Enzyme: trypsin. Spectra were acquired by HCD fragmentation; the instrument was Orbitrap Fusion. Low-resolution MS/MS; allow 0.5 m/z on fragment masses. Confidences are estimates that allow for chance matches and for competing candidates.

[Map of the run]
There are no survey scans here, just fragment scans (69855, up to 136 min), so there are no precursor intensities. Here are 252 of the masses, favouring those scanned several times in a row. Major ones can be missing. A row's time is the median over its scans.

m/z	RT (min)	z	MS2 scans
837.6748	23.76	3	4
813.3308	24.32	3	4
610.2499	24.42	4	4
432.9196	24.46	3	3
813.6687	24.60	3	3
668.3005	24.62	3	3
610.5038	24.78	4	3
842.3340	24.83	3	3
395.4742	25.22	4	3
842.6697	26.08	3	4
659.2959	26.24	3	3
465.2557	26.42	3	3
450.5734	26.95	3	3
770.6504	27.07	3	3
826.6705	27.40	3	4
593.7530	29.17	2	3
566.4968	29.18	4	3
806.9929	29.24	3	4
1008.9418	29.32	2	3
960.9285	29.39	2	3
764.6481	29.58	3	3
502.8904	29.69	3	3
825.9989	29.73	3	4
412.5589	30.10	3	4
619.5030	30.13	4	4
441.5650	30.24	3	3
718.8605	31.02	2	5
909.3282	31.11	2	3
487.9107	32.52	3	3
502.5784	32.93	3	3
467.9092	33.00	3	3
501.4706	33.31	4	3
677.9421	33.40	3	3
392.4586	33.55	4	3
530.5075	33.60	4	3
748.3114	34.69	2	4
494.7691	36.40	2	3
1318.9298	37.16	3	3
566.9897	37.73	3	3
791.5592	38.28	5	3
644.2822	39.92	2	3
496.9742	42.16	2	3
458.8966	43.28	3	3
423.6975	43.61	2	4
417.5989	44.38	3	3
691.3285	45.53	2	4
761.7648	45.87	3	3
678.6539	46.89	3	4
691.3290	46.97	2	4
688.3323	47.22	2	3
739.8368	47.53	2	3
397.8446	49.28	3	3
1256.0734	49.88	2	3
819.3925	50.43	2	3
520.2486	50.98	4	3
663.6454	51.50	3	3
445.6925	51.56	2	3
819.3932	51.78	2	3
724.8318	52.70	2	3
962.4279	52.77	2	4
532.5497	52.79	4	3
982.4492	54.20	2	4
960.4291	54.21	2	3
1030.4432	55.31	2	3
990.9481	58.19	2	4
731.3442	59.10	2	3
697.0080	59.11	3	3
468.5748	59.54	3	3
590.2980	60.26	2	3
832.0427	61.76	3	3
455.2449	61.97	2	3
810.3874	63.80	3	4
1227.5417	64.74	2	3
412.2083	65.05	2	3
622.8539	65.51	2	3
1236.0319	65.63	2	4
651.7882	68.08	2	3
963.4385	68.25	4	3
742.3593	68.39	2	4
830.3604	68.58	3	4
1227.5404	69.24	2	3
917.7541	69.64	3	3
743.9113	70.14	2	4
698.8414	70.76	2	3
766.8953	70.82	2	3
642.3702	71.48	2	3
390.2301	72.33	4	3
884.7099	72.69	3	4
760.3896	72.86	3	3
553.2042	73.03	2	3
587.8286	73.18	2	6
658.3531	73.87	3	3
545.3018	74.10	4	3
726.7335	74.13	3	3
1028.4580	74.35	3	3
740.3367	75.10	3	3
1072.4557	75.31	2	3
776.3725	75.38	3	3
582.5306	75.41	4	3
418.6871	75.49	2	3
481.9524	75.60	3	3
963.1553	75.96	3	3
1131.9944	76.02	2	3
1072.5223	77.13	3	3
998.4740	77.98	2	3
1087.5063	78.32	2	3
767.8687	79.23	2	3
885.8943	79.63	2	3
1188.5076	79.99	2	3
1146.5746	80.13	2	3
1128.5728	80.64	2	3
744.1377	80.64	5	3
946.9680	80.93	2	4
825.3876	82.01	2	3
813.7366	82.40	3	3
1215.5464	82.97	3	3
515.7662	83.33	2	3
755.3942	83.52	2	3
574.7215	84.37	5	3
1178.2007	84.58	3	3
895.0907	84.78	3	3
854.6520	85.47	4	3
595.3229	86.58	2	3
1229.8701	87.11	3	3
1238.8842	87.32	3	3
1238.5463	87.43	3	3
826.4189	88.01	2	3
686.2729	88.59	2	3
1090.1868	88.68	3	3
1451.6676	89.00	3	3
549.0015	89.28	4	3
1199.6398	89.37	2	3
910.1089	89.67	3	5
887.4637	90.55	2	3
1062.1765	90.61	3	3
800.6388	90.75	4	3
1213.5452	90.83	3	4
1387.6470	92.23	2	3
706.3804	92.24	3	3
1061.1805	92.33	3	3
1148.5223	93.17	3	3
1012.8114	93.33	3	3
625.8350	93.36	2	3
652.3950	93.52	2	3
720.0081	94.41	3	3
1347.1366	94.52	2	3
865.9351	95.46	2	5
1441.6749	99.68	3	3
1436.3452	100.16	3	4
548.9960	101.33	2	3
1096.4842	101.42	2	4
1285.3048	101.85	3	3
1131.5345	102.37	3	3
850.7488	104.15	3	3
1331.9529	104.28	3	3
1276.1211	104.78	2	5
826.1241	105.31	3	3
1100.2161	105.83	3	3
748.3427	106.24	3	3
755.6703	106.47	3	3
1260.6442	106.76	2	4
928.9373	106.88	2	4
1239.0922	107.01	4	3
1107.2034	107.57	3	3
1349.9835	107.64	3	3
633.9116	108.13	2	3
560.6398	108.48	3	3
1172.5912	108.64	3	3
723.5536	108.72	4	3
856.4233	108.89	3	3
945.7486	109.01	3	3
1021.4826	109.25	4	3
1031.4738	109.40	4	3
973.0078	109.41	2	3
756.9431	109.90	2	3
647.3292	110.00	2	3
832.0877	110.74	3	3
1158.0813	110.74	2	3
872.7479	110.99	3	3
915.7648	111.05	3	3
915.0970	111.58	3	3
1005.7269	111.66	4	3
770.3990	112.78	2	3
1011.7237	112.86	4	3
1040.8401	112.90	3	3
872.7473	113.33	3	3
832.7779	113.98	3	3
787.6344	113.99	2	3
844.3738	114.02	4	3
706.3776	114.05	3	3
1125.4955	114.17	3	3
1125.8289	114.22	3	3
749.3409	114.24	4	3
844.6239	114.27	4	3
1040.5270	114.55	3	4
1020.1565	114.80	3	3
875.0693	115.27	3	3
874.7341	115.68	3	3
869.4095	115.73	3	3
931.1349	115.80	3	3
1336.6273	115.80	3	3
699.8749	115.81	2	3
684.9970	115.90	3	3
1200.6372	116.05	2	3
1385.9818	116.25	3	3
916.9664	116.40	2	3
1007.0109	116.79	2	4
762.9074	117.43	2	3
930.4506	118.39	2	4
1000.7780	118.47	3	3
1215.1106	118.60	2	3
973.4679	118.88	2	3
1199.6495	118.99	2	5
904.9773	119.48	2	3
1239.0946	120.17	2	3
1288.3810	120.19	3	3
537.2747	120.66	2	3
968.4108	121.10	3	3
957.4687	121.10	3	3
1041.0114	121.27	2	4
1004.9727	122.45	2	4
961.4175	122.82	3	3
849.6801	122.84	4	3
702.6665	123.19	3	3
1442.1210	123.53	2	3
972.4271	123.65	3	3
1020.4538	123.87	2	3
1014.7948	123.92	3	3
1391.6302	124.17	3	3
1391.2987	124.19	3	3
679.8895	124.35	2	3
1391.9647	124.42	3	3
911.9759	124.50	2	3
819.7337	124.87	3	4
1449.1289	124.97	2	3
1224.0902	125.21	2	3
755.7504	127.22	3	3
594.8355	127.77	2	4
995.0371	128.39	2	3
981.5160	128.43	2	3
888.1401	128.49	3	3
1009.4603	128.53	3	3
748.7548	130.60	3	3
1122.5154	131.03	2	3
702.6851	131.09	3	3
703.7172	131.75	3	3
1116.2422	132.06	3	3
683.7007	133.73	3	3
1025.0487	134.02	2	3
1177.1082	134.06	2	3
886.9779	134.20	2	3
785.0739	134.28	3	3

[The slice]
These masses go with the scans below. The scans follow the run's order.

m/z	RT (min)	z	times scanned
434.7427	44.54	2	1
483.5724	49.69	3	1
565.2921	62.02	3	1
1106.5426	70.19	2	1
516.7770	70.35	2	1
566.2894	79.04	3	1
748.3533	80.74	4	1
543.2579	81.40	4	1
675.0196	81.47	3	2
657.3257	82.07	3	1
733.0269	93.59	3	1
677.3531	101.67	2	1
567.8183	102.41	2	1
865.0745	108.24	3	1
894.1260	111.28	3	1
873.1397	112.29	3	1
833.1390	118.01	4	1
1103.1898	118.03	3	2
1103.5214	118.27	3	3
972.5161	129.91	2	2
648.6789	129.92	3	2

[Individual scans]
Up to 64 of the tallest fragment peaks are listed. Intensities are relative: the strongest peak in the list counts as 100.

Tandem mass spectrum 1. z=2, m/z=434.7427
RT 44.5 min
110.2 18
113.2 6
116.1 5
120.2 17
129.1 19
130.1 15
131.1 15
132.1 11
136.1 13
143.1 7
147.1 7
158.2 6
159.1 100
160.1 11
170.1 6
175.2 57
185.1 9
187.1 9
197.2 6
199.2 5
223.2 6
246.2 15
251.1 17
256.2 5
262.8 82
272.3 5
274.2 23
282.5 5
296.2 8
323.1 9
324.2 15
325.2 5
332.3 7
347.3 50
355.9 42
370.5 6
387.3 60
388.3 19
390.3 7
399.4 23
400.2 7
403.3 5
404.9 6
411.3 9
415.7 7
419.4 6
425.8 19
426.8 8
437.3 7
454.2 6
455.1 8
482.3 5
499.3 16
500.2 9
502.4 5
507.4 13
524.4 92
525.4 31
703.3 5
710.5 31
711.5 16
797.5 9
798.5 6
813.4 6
Putative peptide: ASWHLVR (0.99)
Ion assignments:
y1: 175.2
y2: 274.2
y3: 387.3
y4: 524.4
y4^2: 262.8
y5: 710.5
y5^2: 355.9
y6: 797.5
y6^2: 399.4
b4: 482.3
y1-17: 158.2
y2-18: 256.2
y4-17: 507.4
prec-18^2: 425.8
immonium H: 110.2
y3 M+1: 388.3
y4 M+1: 525.4
y5 M+1: 711.5
y6 M+1: 798.5

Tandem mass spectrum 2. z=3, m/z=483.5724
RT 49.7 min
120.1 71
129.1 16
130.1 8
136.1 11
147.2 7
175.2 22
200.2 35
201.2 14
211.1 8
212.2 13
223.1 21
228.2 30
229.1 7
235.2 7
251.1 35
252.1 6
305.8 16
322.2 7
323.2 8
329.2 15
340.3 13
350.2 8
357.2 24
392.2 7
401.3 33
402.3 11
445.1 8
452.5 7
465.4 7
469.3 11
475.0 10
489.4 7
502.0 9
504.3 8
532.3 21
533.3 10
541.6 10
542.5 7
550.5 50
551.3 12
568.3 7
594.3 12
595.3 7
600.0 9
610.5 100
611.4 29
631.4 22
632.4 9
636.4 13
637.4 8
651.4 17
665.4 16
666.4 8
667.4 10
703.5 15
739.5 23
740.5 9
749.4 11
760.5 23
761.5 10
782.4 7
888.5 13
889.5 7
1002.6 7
Putative peptide: FCVPNKEVMPER (0.90)
Ion assignments:
y1: 175.2
y3: 401.3
y4: 532.3
y5: 631.4
y6: 760.5
y7: 888.5
y7^2: 445.1
y8: 1002.6
y8^2: 502.0
y9^2: 550.5
y10^2: 600.0
y11^2: 651.4
b2: 251.1
b3: 350.2
a2: 223.1
a3: 322.2
immonium F: 120.1
y3 M+1: 402.3
y4 M+1: 533.3
y5 M+1: 632.4
y6 M+1: 761.5
y7 M+1: 889.5

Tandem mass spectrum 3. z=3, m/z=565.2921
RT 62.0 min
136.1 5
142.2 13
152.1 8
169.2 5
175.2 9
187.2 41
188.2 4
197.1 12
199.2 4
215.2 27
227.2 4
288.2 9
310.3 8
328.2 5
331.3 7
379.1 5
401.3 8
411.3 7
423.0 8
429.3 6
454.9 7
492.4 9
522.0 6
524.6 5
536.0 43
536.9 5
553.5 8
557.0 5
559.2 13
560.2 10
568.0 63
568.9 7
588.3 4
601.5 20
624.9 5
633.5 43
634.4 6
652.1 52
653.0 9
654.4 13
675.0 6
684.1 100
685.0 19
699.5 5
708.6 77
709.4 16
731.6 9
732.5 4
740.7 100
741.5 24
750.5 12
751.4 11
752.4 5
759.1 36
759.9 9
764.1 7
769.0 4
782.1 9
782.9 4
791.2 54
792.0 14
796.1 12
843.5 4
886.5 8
Putative peptide: LTLTMPETM(+15.99)SIERR (0.98)
Ion assignments:
y1: 175.2
y2: 331.3
y7^2: 454.9
y9^2: 568.0
y10^2: 633.5
y11^2: 684.1
y12^2: 740.7
y13^2: 791.2
b2: 215.2
b3: 328.2
b4: 429.3
y12-18^2: 731.6
y13-18^2: 782.1
b2-18: 197.1
b3-18: 310.3
b4-18: 411.3
a2: 187.2

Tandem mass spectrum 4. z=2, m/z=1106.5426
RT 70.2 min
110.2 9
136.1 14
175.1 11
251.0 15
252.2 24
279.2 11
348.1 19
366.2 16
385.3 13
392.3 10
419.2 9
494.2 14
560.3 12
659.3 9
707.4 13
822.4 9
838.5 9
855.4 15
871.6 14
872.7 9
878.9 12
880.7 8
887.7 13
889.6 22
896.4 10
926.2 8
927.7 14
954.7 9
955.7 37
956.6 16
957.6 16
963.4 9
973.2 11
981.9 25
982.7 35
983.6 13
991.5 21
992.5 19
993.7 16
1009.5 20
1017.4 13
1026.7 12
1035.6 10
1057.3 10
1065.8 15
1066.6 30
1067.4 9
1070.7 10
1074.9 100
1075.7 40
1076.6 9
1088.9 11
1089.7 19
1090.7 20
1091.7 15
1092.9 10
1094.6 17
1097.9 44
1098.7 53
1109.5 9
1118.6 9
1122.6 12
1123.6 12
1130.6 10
Putative peptide: HNNQGESELIVGNLTLNM(+15.99)GR (0.90)
Ion assignments:
y1: 175.1
y6: 707.4
y10: 1090.7
b2: 252.2
b3: 366.2
b4: 494.2
b8: 896.4
b9: 1009.5
b10: 1122.6
b3-18: 348.1
y9 or b9-18: 991.5
prec-18^2: 1097.9
y10 M+1: 1091.7

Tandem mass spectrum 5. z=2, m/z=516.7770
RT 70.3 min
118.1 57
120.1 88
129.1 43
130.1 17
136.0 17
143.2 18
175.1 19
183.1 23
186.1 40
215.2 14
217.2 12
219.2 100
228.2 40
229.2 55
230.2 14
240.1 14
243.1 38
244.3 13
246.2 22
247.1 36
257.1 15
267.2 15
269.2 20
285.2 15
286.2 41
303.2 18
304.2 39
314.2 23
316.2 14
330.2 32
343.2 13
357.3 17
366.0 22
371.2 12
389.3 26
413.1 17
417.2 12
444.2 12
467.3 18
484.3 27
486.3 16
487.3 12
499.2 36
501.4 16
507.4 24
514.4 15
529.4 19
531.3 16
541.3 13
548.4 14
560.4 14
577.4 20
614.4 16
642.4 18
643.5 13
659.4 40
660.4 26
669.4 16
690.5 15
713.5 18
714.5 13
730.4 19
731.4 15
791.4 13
Putative peptide: FVGINQAGQV (0.99)
Ion assignments:
y1: 118.1
y2: 246.2
y3: 303.2
b2: 247.1
b3: 304.2
b4: 417.2
b5: 531.3
b6: 659.4
b7: 730.4
y2-18: 228.2
y3-18: 285.2
b2-18: 229.2
b3-18: 286.2
a2: 219.2
a4: 389.3

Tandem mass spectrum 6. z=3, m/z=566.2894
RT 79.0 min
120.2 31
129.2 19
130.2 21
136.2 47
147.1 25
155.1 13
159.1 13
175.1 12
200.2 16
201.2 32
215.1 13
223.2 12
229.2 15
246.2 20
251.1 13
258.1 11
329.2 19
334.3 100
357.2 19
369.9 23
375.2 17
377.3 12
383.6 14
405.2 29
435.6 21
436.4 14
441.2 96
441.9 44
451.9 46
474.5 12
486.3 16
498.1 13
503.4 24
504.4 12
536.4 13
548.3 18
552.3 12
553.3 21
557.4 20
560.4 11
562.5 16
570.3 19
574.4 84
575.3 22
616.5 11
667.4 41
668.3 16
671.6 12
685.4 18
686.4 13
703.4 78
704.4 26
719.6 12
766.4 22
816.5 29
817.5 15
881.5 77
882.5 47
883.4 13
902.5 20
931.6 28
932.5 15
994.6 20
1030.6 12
Putative peptide: PGIHFDVDLEAQEVK (0.99)
Ion assignments:
y1: 147.1
y2: 246.2
y3: 375.2
y4: 503.4
y5: 574.4
y6: 703.4
y7: 816.5
y8: 931.6
y9: 1030.6
b2: 155.1
b4: 405.2
b5: 552.3
b6: 667.4
b6^2: 334.3
b7: 766.4
b8: 881.5
b8^2: 441.2
b9: 994.6
b9^2: 498.1
b10^2: 562.5
y1-18: 129.2
y1-17: 130.2
y4-17: 486.3
y5-17: 557.4
y6-18: 685.4
b10-18^2: 553.3
a4: 377.3
prec-18^3: 560.4
immonium F: 120.2
y5 M+1: 575.3
b6 M+1: 668.3
y6 M+1: 704.4
y7 M+1: 817.5
b8 M+1: 882.5
y8 M+1: 932.5

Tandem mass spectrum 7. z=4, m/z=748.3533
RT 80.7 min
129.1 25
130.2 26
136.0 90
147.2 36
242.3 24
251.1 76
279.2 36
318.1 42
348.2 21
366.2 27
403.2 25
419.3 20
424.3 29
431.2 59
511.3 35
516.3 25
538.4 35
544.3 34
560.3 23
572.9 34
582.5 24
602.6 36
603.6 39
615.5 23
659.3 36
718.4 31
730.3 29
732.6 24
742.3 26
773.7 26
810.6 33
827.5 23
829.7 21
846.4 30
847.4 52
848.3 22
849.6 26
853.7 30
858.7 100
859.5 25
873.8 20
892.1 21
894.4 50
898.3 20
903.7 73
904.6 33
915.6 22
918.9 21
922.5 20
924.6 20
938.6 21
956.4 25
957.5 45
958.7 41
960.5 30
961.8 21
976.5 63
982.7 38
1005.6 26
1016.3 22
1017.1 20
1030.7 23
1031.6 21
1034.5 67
Putative peptide: no reliable match

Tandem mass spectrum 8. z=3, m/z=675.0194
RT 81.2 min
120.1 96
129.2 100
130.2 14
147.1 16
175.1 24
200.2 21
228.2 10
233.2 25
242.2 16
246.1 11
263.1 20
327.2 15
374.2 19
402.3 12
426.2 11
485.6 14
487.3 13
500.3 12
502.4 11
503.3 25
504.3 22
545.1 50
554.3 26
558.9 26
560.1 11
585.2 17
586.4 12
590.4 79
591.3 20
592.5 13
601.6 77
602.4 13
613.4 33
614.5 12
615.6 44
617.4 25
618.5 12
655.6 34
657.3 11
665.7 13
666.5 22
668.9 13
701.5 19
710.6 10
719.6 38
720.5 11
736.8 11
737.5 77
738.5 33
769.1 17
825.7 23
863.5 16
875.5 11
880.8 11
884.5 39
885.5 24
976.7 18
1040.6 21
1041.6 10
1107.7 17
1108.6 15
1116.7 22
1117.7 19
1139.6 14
Putative peptide: ACAQLVKPGGDVFFSTLNR (0.90)
Ion assignments:
y3: 402.3
y4: 503.3
y5: 590.4
y6: 737.5
y7: 884.5
y12^2: 655.6
y13^2: 719.6
y14^2: 769.1
y15^2: 825.7
y18^2: 976.7
b3: 246.1
b4: 374.2
b5: 487.3
b11: 1040.6
b12: 1139.6
y13-18^2: 710.6
a2: 147.1
b2 or y1: 175.1
immonium F: 120.1
y5 M+1: 591.3
y6 M+1: 738.5
y7 M+1: 885.5
b11 M+1: 1041.6

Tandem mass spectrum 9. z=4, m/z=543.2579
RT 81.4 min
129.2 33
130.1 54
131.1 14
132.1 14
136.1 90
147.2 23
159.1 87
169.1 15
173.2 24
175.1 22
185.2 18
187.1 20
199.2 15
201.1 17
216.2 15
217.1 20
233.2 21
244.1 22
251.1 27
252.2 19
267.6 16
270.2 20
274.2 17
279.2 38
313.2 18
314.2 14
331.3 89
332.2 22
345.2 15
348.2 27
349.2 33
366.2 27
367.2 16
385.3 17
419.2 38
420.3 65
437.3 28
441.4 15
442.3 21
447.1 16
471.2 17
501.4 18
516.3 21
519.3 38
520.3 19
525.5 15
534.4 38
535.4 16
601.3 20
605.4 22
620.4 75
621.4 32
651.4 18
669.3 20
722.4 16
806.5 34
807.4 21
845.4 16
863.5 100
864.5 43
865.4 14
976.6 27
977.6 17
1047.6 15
Putative peptide: YDSAPATDGSGTALGWTVAW(+15.99)K (0.90)
Ion assignments:
y1: 147.2
y2: 349.2
y2^2: 175.1
y3: 420.3
y4: 519.3
y5: 620.4
y6: 806.5
y7: 863.5
y8: 976.6
y9: 1047.6
b2: 279.2
b3: 366.2
b4: 437.3
b5: 534.4
b6: 605.4
y1-18: 129.2
y1-17: 130.1
y2-18: 331.3
y4-18: 501.4
b3-18: 348.2
b4-18: 419.2
immonium Y: 136.1
immonium W: 159.1
b5 M+1: 535.4
y5 M+1: 621.4
y6 M+1: 807.4
y7 M+1: 864.5
y8 M+1: 977.6

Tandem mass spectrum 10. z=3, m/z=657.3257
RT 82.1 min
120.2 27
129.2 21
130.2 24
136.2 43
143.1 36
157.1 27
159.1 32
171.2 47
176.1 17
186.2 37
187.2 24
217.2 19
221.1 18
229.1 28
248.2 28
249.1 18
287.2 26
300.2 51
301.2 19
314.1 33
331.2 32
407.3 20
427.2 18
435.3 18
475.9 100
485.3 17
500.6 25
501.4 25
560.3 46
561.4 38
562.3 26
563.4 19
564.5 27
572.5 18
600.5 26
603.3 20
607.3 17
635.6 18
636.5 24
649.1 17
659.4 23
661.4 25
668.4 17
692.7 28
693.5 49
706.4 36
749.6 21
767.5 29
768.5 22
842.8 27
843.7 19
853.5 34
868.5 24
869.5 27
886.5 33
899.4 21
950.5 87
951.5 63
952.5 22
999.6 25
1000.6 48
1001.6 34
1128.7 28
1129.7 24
Putative peptide: FTGEVSLTGQPFVM(+15.99)EPSK (0.40)
Ion assignments:
y3: 331.2
y5: 607.3
y6: 706.4
y7: 853.5
y7^2: 427.2
y8: 950.5
y8^2: 475.9
b4: 435.3
y1-18: 129.2
y1-17: 130.2
y2-17: 217.2
b6-18: 603.3
a2: 221.1
immonium F: 120.2
y8 M+1: 951.5

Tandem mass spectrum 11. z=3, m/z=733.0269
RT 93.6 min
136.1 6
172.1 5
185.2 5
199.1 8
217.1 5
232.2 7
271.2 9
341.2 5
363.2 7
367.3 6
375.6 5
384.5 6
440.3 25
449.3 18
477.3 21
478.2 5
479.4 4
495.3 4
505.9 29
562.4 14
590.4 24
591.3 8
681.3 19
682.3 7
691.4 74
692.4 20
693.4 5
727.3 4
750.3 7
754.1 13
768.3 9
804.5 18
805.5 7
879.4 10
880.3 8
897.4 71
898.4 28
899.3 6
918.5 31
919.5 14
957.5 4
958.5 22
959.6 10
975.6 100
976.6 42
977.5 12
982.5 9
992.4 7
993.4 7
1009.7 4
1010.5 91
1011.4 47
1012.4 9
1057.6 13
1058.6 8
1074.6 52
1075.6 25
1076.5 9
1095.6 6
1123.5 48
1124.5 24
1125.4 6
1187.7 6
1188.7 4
Putative peptide: HN(+0.98)NQGESELIVGNLTLNMGR (0.65); alternatively HNN(+0.98)QGESELIVGNLTLNMGR (0.30)
These differ only in where the modification sits.
Ion assignments (top candidate):
y2: 232.2
y3: 363.2
y4: 477.3
y5: 590.4
y6: 691.4
y7: 804.5
y8: 918.5
y9: 975.6
y10: 1074.6
y11: 1187.7
b3: 367.3
b4: 495.3
b6: 681.3
b6^2: 341.2
b7: 768.3
b8: 897.4
b8^2: 449.3
b9: 1010.5
b9^2: 505.9
b10: 1123.5
b10^2: 562.4
b14^2: 754.1
y9-18: 957.5
y9-17: 958.5
y10-17: 1057.6
b7-18: 750.3
b8-18: 879.4
b9-18: 992.4
b9-17: 993.4
a9: 982.5
y5 M+1: 591.3
b6 M+1: 682.3
y6 M+1: 692.4
y7 M+1: 805.5
b8 M+1: 898.4
y8 M+1: 919.5
y9-17 M+1: 959.6
y9 M+1: 976.6
b9 M+1: 1011.4
y10-17 M+1: 1058.6
y10 M+1: 1075.6
b10 M+1: 1124.5
y11 M+1: 1188.7

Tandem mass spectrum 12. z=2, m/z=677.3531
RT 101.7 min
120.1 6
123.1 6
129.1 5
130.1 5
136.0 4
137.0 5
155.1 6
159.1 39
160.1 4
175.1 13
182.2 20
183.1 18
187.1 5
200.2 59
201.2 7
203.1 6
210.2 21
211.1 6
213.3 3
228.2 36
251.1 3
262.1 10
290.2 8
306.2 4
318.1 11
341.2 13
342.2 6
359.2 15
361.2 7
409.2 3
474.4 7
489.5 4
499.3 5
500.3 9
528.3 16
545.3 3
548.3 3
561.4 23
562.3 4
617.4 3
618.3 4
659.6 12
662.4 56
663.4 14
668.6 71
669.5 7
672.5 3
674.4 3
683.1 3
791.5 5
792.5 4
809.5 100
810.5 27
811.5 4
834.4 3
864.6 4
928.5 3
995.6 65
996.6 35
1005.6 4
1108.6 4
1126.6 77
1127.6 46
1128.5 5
Putative peptide: QVMWFTSLVSR (0.99)
Ion assignments:
y1: 175.1
y2: 262.1
y3: 361.2
y4: 474.4
y5: 561.4
y6: 662.4
y7: 809.5
y8: 995.6
y9: 1126.6
b2: 228.2
b3: 359.2
b4: 545.3
y7-18: 791.5
y9-18: 1108.6
b2-18: 210.2
b3-18: 341.2
b4-17: 528.3
b5-18: 674.4
a2: 200.2
prec-18^2: 668.6
immonium F: 120.1
immonium W: 159.1
y5 M+1: 562.3
y6 M+1: 663.4
y7 M+1: 810.5
y8 M+1: 996.6
y9 M+1: 1127.6

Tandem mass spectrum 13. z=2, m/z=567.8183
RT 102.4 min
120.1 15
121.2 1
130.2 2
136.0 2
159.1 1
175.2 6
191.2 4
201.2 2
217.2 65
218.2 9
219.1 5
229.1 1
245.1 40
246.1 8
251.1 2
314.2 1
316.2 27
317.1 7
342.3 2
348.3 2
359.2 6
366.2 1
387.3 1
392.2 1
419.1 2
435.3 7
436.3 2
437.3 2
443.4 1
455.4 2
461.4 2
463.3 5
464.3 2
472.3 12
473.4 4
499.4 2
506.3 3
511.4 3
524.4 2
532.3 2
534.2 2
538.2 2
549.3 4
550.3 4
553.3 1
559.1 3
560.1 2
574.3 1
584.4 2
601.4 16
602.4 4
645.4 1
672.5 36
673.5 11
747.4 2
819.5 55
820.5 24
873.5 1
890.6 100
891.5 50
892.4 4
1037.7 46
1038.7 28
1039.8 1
Putative peptide: PFAFAELLAR (0.99)
Ion assignments:
y1: 175.2
y3: 359.2
y4: 472.3
y5: 601.4
y6: 672.5
y7: 819.5
y8: 890.6
y9: 1037.7
b2: 245.1
b3: 316.2
b4: 463.3
y3-17: 342.3
a2: 217.2
a4: 435.3
a5: 506.3
immonium F: 120.1
b4 M+1: 464.3
y4 M+1: 473.4
y5 M+1: 602.4
y6 M+1: 673.5
y7 M+1: 820.5
y8 M+1: 891.5
y9 M+1: 1038.7

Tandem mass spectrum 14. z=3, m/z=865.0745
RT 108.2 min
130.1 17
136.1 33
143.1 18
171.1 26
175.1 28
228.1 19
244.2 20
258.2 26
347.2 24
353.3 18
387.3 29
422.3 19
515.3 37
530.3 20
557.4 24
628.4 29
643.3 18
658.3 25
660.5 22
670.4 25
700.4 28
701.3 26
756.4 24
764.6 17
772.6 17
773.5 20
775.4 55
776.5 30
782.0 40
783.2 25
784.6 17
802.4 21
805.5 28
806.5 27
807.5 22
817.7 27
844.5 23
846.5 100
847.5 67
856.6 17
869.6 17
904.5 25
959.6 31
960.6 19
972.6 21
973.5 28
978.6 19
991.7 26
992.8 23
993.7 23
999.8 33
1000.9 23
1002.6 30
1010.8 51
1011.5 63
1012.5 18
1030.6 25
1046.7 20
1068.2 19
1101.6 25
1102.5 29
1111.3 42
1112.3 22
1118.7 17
Putative peptide: LPYGVQADEQDCQDAIAFIQPDR via the M+1 peak (0.90)
Ion assignments:
y1: 175.1
y3: 387.3
y4: 515.3
y4^2: 258.2
y5: 628.4
y6: 775.4
y7: 846.5
y8: 959.6
y9: 1030.6
b5: 530.3
b6: 658.3
b8: 844.5
b9: 973.5
b10: 1101.6
b12^2: 660.5
b14^2: 782.0
b15^2: 817.7
immonium Y: 136.1
y6 M+1: 776.5
y7 M+1: 847.5
y8 M+1: 960.6

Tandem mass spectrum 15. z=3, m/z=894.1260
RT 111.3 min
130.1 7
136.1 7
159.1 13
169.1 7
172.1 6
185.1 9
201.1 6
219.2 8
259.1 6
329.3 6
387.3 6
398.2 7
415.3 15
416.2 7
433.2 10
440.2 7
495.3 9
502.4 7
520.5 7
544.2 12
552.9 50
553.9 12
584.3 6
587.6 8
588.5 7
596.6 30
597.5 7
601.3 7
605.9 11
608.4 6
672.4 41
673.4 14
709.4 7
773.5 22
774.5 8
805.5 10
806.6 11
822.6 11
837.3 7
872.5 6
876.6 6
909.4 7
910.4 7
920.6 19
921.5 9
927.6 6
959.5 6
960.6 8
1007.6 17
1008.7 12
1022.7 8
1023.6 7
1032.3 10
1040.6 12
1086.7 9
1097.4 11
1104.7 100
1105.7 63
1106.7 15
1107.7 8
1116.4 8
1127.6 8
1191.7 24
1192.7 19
Putative peptide: GNSSSPAPAASITSM(+15.99)LSPSFTPTSVIR via the M+1 peak (0.90)
Ion assignments:
y3: 387.3
y6: 672.4
y7: 773.5
y8: 920.6
y9: 1007.6
y10: 1104.7
y10^2: 552.9
y11: 1191.7
y11^2: 596.6
b2: 172.1
b3: 259.1
b5: 433.2
b7: 601.3
b11: 927.6
b12: 1040.6
y10-18: 1086.7
b5-18: 415.3
b7-17: 584.3
b11-17: 910.4
b14-18^2: 605.9
y6 M+1: 673.4
y7 M+1: 774.5
y8 M+1: 921.5
y9 M+1: 1008.7
y10 M+1: 1105.7
y11 M+1: 1192.7

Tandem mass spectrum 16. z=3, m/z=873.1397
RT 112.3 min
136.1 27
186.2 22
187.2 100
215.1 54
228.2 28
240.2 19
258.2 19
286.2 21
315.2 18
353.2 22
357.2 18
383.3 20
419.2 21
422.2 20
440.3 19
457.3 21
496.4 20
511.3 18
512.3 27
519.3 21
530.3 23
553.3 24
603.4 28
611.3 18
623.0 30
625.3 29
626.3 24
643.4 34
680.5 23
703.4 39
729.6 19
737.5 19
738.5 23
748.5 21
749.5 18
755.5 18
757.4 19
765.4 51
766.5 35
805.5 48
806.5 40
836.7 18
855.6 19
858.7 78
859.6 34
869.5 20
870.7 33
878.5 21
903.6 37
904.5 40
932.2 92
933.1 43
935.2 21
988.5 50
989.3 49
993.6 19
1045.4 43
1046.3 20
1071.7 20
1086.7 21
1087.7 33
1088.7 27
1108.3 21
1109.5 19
Putative peptide: KFDKPAGENPIDQLKVVGRPHDR via the M+1 peak (0.15); alternatively KAELESAALNARLAAETIDVSLPGR and a sodium ion in place of a proton (+21.982 Da), position not fixed by the fragments (0.10)
Another sequence also explains some of the peaks.
Ion assignments (top candidate):
y5: 680.5
y6: 737.5
y16^3: 625.3
b4: 519.3
b2-18: 258.2
b20-18^2: 1086.7

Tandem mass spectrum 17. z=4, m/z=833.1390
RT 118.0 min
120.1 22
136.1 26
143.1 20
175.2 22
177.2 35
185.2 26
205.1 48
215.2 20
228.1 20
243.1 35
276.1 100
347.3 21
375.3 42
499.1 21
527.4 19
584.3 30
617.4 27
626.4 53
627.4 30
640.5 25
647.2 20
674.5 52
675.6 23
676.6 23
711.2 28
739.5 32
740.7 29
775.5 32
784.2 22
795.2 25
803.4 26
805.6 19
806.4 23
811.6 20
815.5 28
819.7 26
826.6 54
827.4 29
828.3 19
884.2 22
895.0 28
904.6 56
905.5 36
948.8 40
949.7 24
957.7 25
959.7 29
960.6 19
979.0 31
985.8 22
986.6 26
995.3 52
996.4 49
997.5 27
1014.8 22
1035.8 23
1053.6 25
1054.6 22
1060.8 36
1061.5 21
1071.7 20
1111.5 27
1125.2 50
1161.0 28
Putative peptide: GFAVLEYETAEMAEEAQQQADGLSLGGSHLR with a sodium ion in place of a proton (+21.982 Da) (unlocalised) (0.90)
Ion assignments:
y1: 175.2
y6: 626.4
y7: 739.5
y8: 826.6
y11: 1111.5
y15^2: 784.2
y16^2: 819.7
y17^2: 884.2
y18^2: 959.7
y19^2: 995.3
y20^2: 1060.8
y21^2: 1125.2
y22^2: 1161.0
b2: 205.1
b3: 276.1
b4: 375.3
b6: 617.4
a2: 177.2
a4: 347.3
immonium F: 120.1
immonium Y: 136.1
y8 M+1: 827.4

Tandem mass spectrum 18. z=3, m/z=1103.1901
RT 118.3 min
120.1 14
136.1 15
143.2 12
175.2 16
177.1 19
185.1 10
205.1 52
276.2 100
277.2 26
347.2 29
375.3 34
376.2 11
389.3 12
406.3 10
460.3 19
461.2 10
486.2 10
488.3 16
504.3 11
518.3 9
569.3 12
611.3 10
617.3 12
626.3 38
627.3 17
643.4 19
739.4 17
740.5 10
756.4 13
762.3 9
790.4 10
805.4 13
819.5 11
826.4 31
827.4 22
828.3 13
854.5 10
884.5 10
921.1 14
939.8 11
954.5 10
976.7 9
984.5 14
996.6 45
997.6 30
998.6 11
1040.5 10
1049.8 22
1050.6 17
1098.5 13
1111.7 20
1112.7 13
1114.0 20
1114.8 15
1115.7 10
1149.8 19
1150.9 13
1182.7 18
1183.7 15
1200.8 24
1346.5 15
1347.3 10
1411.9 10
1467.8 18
Relative to scan 17, the neutral mass is about 21.98 Da lighter. The peaks in common include scan 17's b4, b6, y1, y6, y7, y8, y11 and y16^2. Moved by the same mass, divided by the ion's charge: that scan's y20^2 to 1049.8, y21^2 to 1114.0, y22^2 to 1149.8.
Putative peptide: GFAVLEYETAEMAEEAQQQADGLSLGGSHLR (0.99)
Ion assignments:
y1: 175.2
y5: 569.3
y6: 626.3
y7: 739.4
y8: 826.4
y10: 996.6
y11: 1111.7
y12: 1182.7
y16^2: 819.5
y20^2: 1049.8
y21^2: 1114.0
y22^2: 1149.8
y25^2: 1346.5
b2: 205.1
b3: 276.2
b4: 375.3
b5: 488.3
b6: 617.3
y20-18^2: 1040.5
a2: 177.1
a4: 347.2
a5: 460.3
immonium F: 120.1
immonium Y: 136.1
b4 M+1: 376.2
y6 M+1: 627.3
y7 M+1: 740.5
y10 M+1: 997.6
y11 M+1: 1112.7
y12 M+1: 1183.7

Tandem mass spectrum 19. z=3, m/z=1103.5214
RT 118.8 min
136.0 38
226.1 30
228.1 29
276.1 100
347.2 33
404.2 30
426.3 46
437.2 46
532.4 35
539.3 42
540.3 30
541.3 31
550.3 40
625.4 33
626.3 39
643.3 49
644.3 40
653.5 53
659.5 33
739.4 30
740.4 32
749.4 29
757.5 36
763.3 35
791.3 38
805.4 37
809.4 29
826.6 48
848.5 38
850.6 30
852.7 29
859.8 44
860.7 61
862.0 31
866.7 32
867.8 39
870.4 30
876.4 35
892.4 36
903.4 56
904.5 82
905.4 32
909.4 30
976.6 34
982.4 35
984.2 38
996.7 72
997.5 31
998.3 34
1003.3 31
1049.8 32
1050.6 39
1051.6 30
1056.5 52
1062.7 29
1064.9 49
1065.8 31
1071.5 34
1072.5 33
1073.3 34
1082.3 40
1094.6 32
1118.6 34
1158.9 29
Putative peptide: GFAVLEYETAEMAEEAQQQADGLSLGGSHLR via the M+1 peak (0.65); alternatively GFAVLEYETAEMAEEAQQ(+0.98)QADGLSLGGSHLR (0.05); alternatively GFAVLEYETAEMAEEAQQQ(+0.98)ADGLSLGGSHLR (0.05); alternatively GFAVLEYETAEMAEEAQ(+0.98)QQADGLSLGGSHLR (0.05)
Ion assignments (top candidate):
y6: 626.3
y7: 739.4
y8: 826.6
y10: 996.7
y19^2: 984.2
y20^2: 1049.8
b3: 276.1
b8: 909.4
y8-17: 809.4
immonium Y: 136.0
y10 M+1: 997.5

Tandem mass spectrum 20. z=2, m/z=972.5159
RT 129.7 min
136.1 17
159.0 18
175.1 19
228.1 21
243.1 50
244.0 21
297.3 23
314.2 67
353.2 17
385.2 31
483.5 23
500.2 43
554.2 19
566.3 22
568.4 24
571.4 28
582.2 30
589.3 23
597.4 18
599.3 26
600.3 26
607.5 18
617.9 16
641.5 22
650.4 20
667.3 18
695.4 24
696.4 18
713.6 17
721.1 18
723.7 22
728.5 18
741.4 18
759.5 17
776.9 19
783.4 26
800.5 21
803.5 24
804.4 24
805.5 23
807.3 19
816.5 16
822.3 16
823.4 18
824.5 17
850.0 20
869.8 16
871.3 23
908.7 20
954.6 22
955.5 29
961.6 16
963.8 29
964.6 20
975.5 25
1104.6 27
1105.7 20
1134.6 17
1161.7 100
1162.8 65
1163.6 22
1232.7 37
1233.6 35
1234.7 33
Putative peptide: NQAADVLAGMGLTISDLVR (0.99)
Ion assignments:
y1: 175.1
y5: 589.3
y7: 803.5
y10: 1104.6
y11: 1161.7
y12: 1232.7
b2: 243.1
b3: 314.2
b4: 385.2
b5: 500.2
b6: 599.3
b8: 783.4
y9-18: 955.5
b6-17: 582.2
b7-17: 695.4
b9-17: 823.4
prec-18^2: 963.8
y10 M+1: 1105.7
y11 M+1: 1162.8
y12 M+1: 1233.6

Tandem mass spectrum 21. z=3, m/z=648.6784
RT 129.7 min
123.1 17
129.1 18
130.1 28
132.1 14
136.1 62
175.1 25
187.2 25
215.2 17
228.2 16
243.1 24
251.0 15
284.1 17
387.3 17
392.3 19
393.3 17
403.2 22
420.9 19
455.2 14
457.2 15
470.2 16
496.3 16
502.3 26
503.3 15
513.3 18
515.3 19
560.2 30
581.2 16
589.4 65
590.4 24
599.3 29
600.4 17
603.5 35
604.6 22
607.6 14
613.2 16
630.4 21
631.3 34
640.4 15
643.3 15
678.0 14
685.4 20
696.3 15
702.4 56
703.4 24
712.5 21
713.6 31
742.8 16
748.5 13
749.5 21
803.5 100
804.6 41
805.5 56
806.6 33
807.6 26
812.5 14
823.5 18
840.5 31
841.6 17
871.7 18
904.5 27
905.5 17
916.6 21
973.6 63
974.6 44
Same neutral mass as scan 20, at another charge and at about the same time. Recurring here: that scan's b2, b6, y1, y5 and y7.
Putative peptide: NQAADVLAGMGLTISDLVR (0.99)
Ion assignments:
y1: 175.1
y3: 387.3
y4: 502.3
y5: 589.4
y6: 702.4
y7: 803.5
y8: 916.6
y9: 973.6
b2: 243.1
b6: 599.3
b7: 712.5
b9: 840.5
b9^2: 420.9
y6-17: 685.4
a2: 215.2
y5 M+1: 590.4
y6 M+1: 703.4
y7 M+1: 804.6
b9 M+1: 841.6
y9 M+1: 974.6

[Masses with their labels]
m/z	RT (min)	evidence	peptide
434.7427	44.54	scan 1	ASWHLVR
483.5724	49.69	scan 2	FCVPNKEVMPER
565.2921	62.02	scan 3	LTLTMPETM(+15.99)SIERR
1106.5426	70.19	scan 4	HNNQGESELIVGNLTLNM(+15.99)GR
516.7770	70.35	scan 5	FVGINQAGQV
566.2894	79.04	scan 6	PGIHFDVDLEAQEVK
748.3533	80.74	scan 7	not assigned
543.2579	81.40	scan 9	YDSAPATDGSGTALGWTVAW(+15.99)K
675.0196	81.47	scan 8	ACAQLVKPGGDVFFSTLNR
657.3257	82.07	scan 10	FTGEVSLTGQPFVM(+15.99)EPSK (only a guess)
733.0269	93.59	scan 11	HN(+0.98)NQGESELIVGNLTLNMGR (site uncertain)
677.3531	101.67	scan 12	QVMWFTSLVSR
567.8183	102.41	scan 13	PFAFAELLAR
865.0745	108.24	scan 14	LPYGVQADEQDCQDAIAFIQPDR via the M+1 peak
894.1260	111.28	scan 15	GNSSSPAPAASITSM(+15.99)LSPSFTPTSVIR via the M+1 peak
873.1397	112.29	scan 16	KFDKPAGENPIDQLKVVGRPHDR via the M+1 peak (only a guess)
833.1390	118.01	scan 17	GFAVLEYETAEMAEEAQQQADGLSLGGSHLR with a sodium ion in place of a proton (+21.982 Da); the site is not settled
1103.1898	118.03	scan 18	GFAVLEYETAEMAEEAQQQADGLSLGGSHLR
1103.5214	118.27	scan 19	GFAVLEYETAEMAEEAQQQADGLSLGGSHLR via the M+1 peak (modification uncertain)
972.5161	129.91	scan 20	NQAADVLAGMGLTISDLVR
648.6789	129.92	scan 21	NQAADVLAGMGLTISDLVR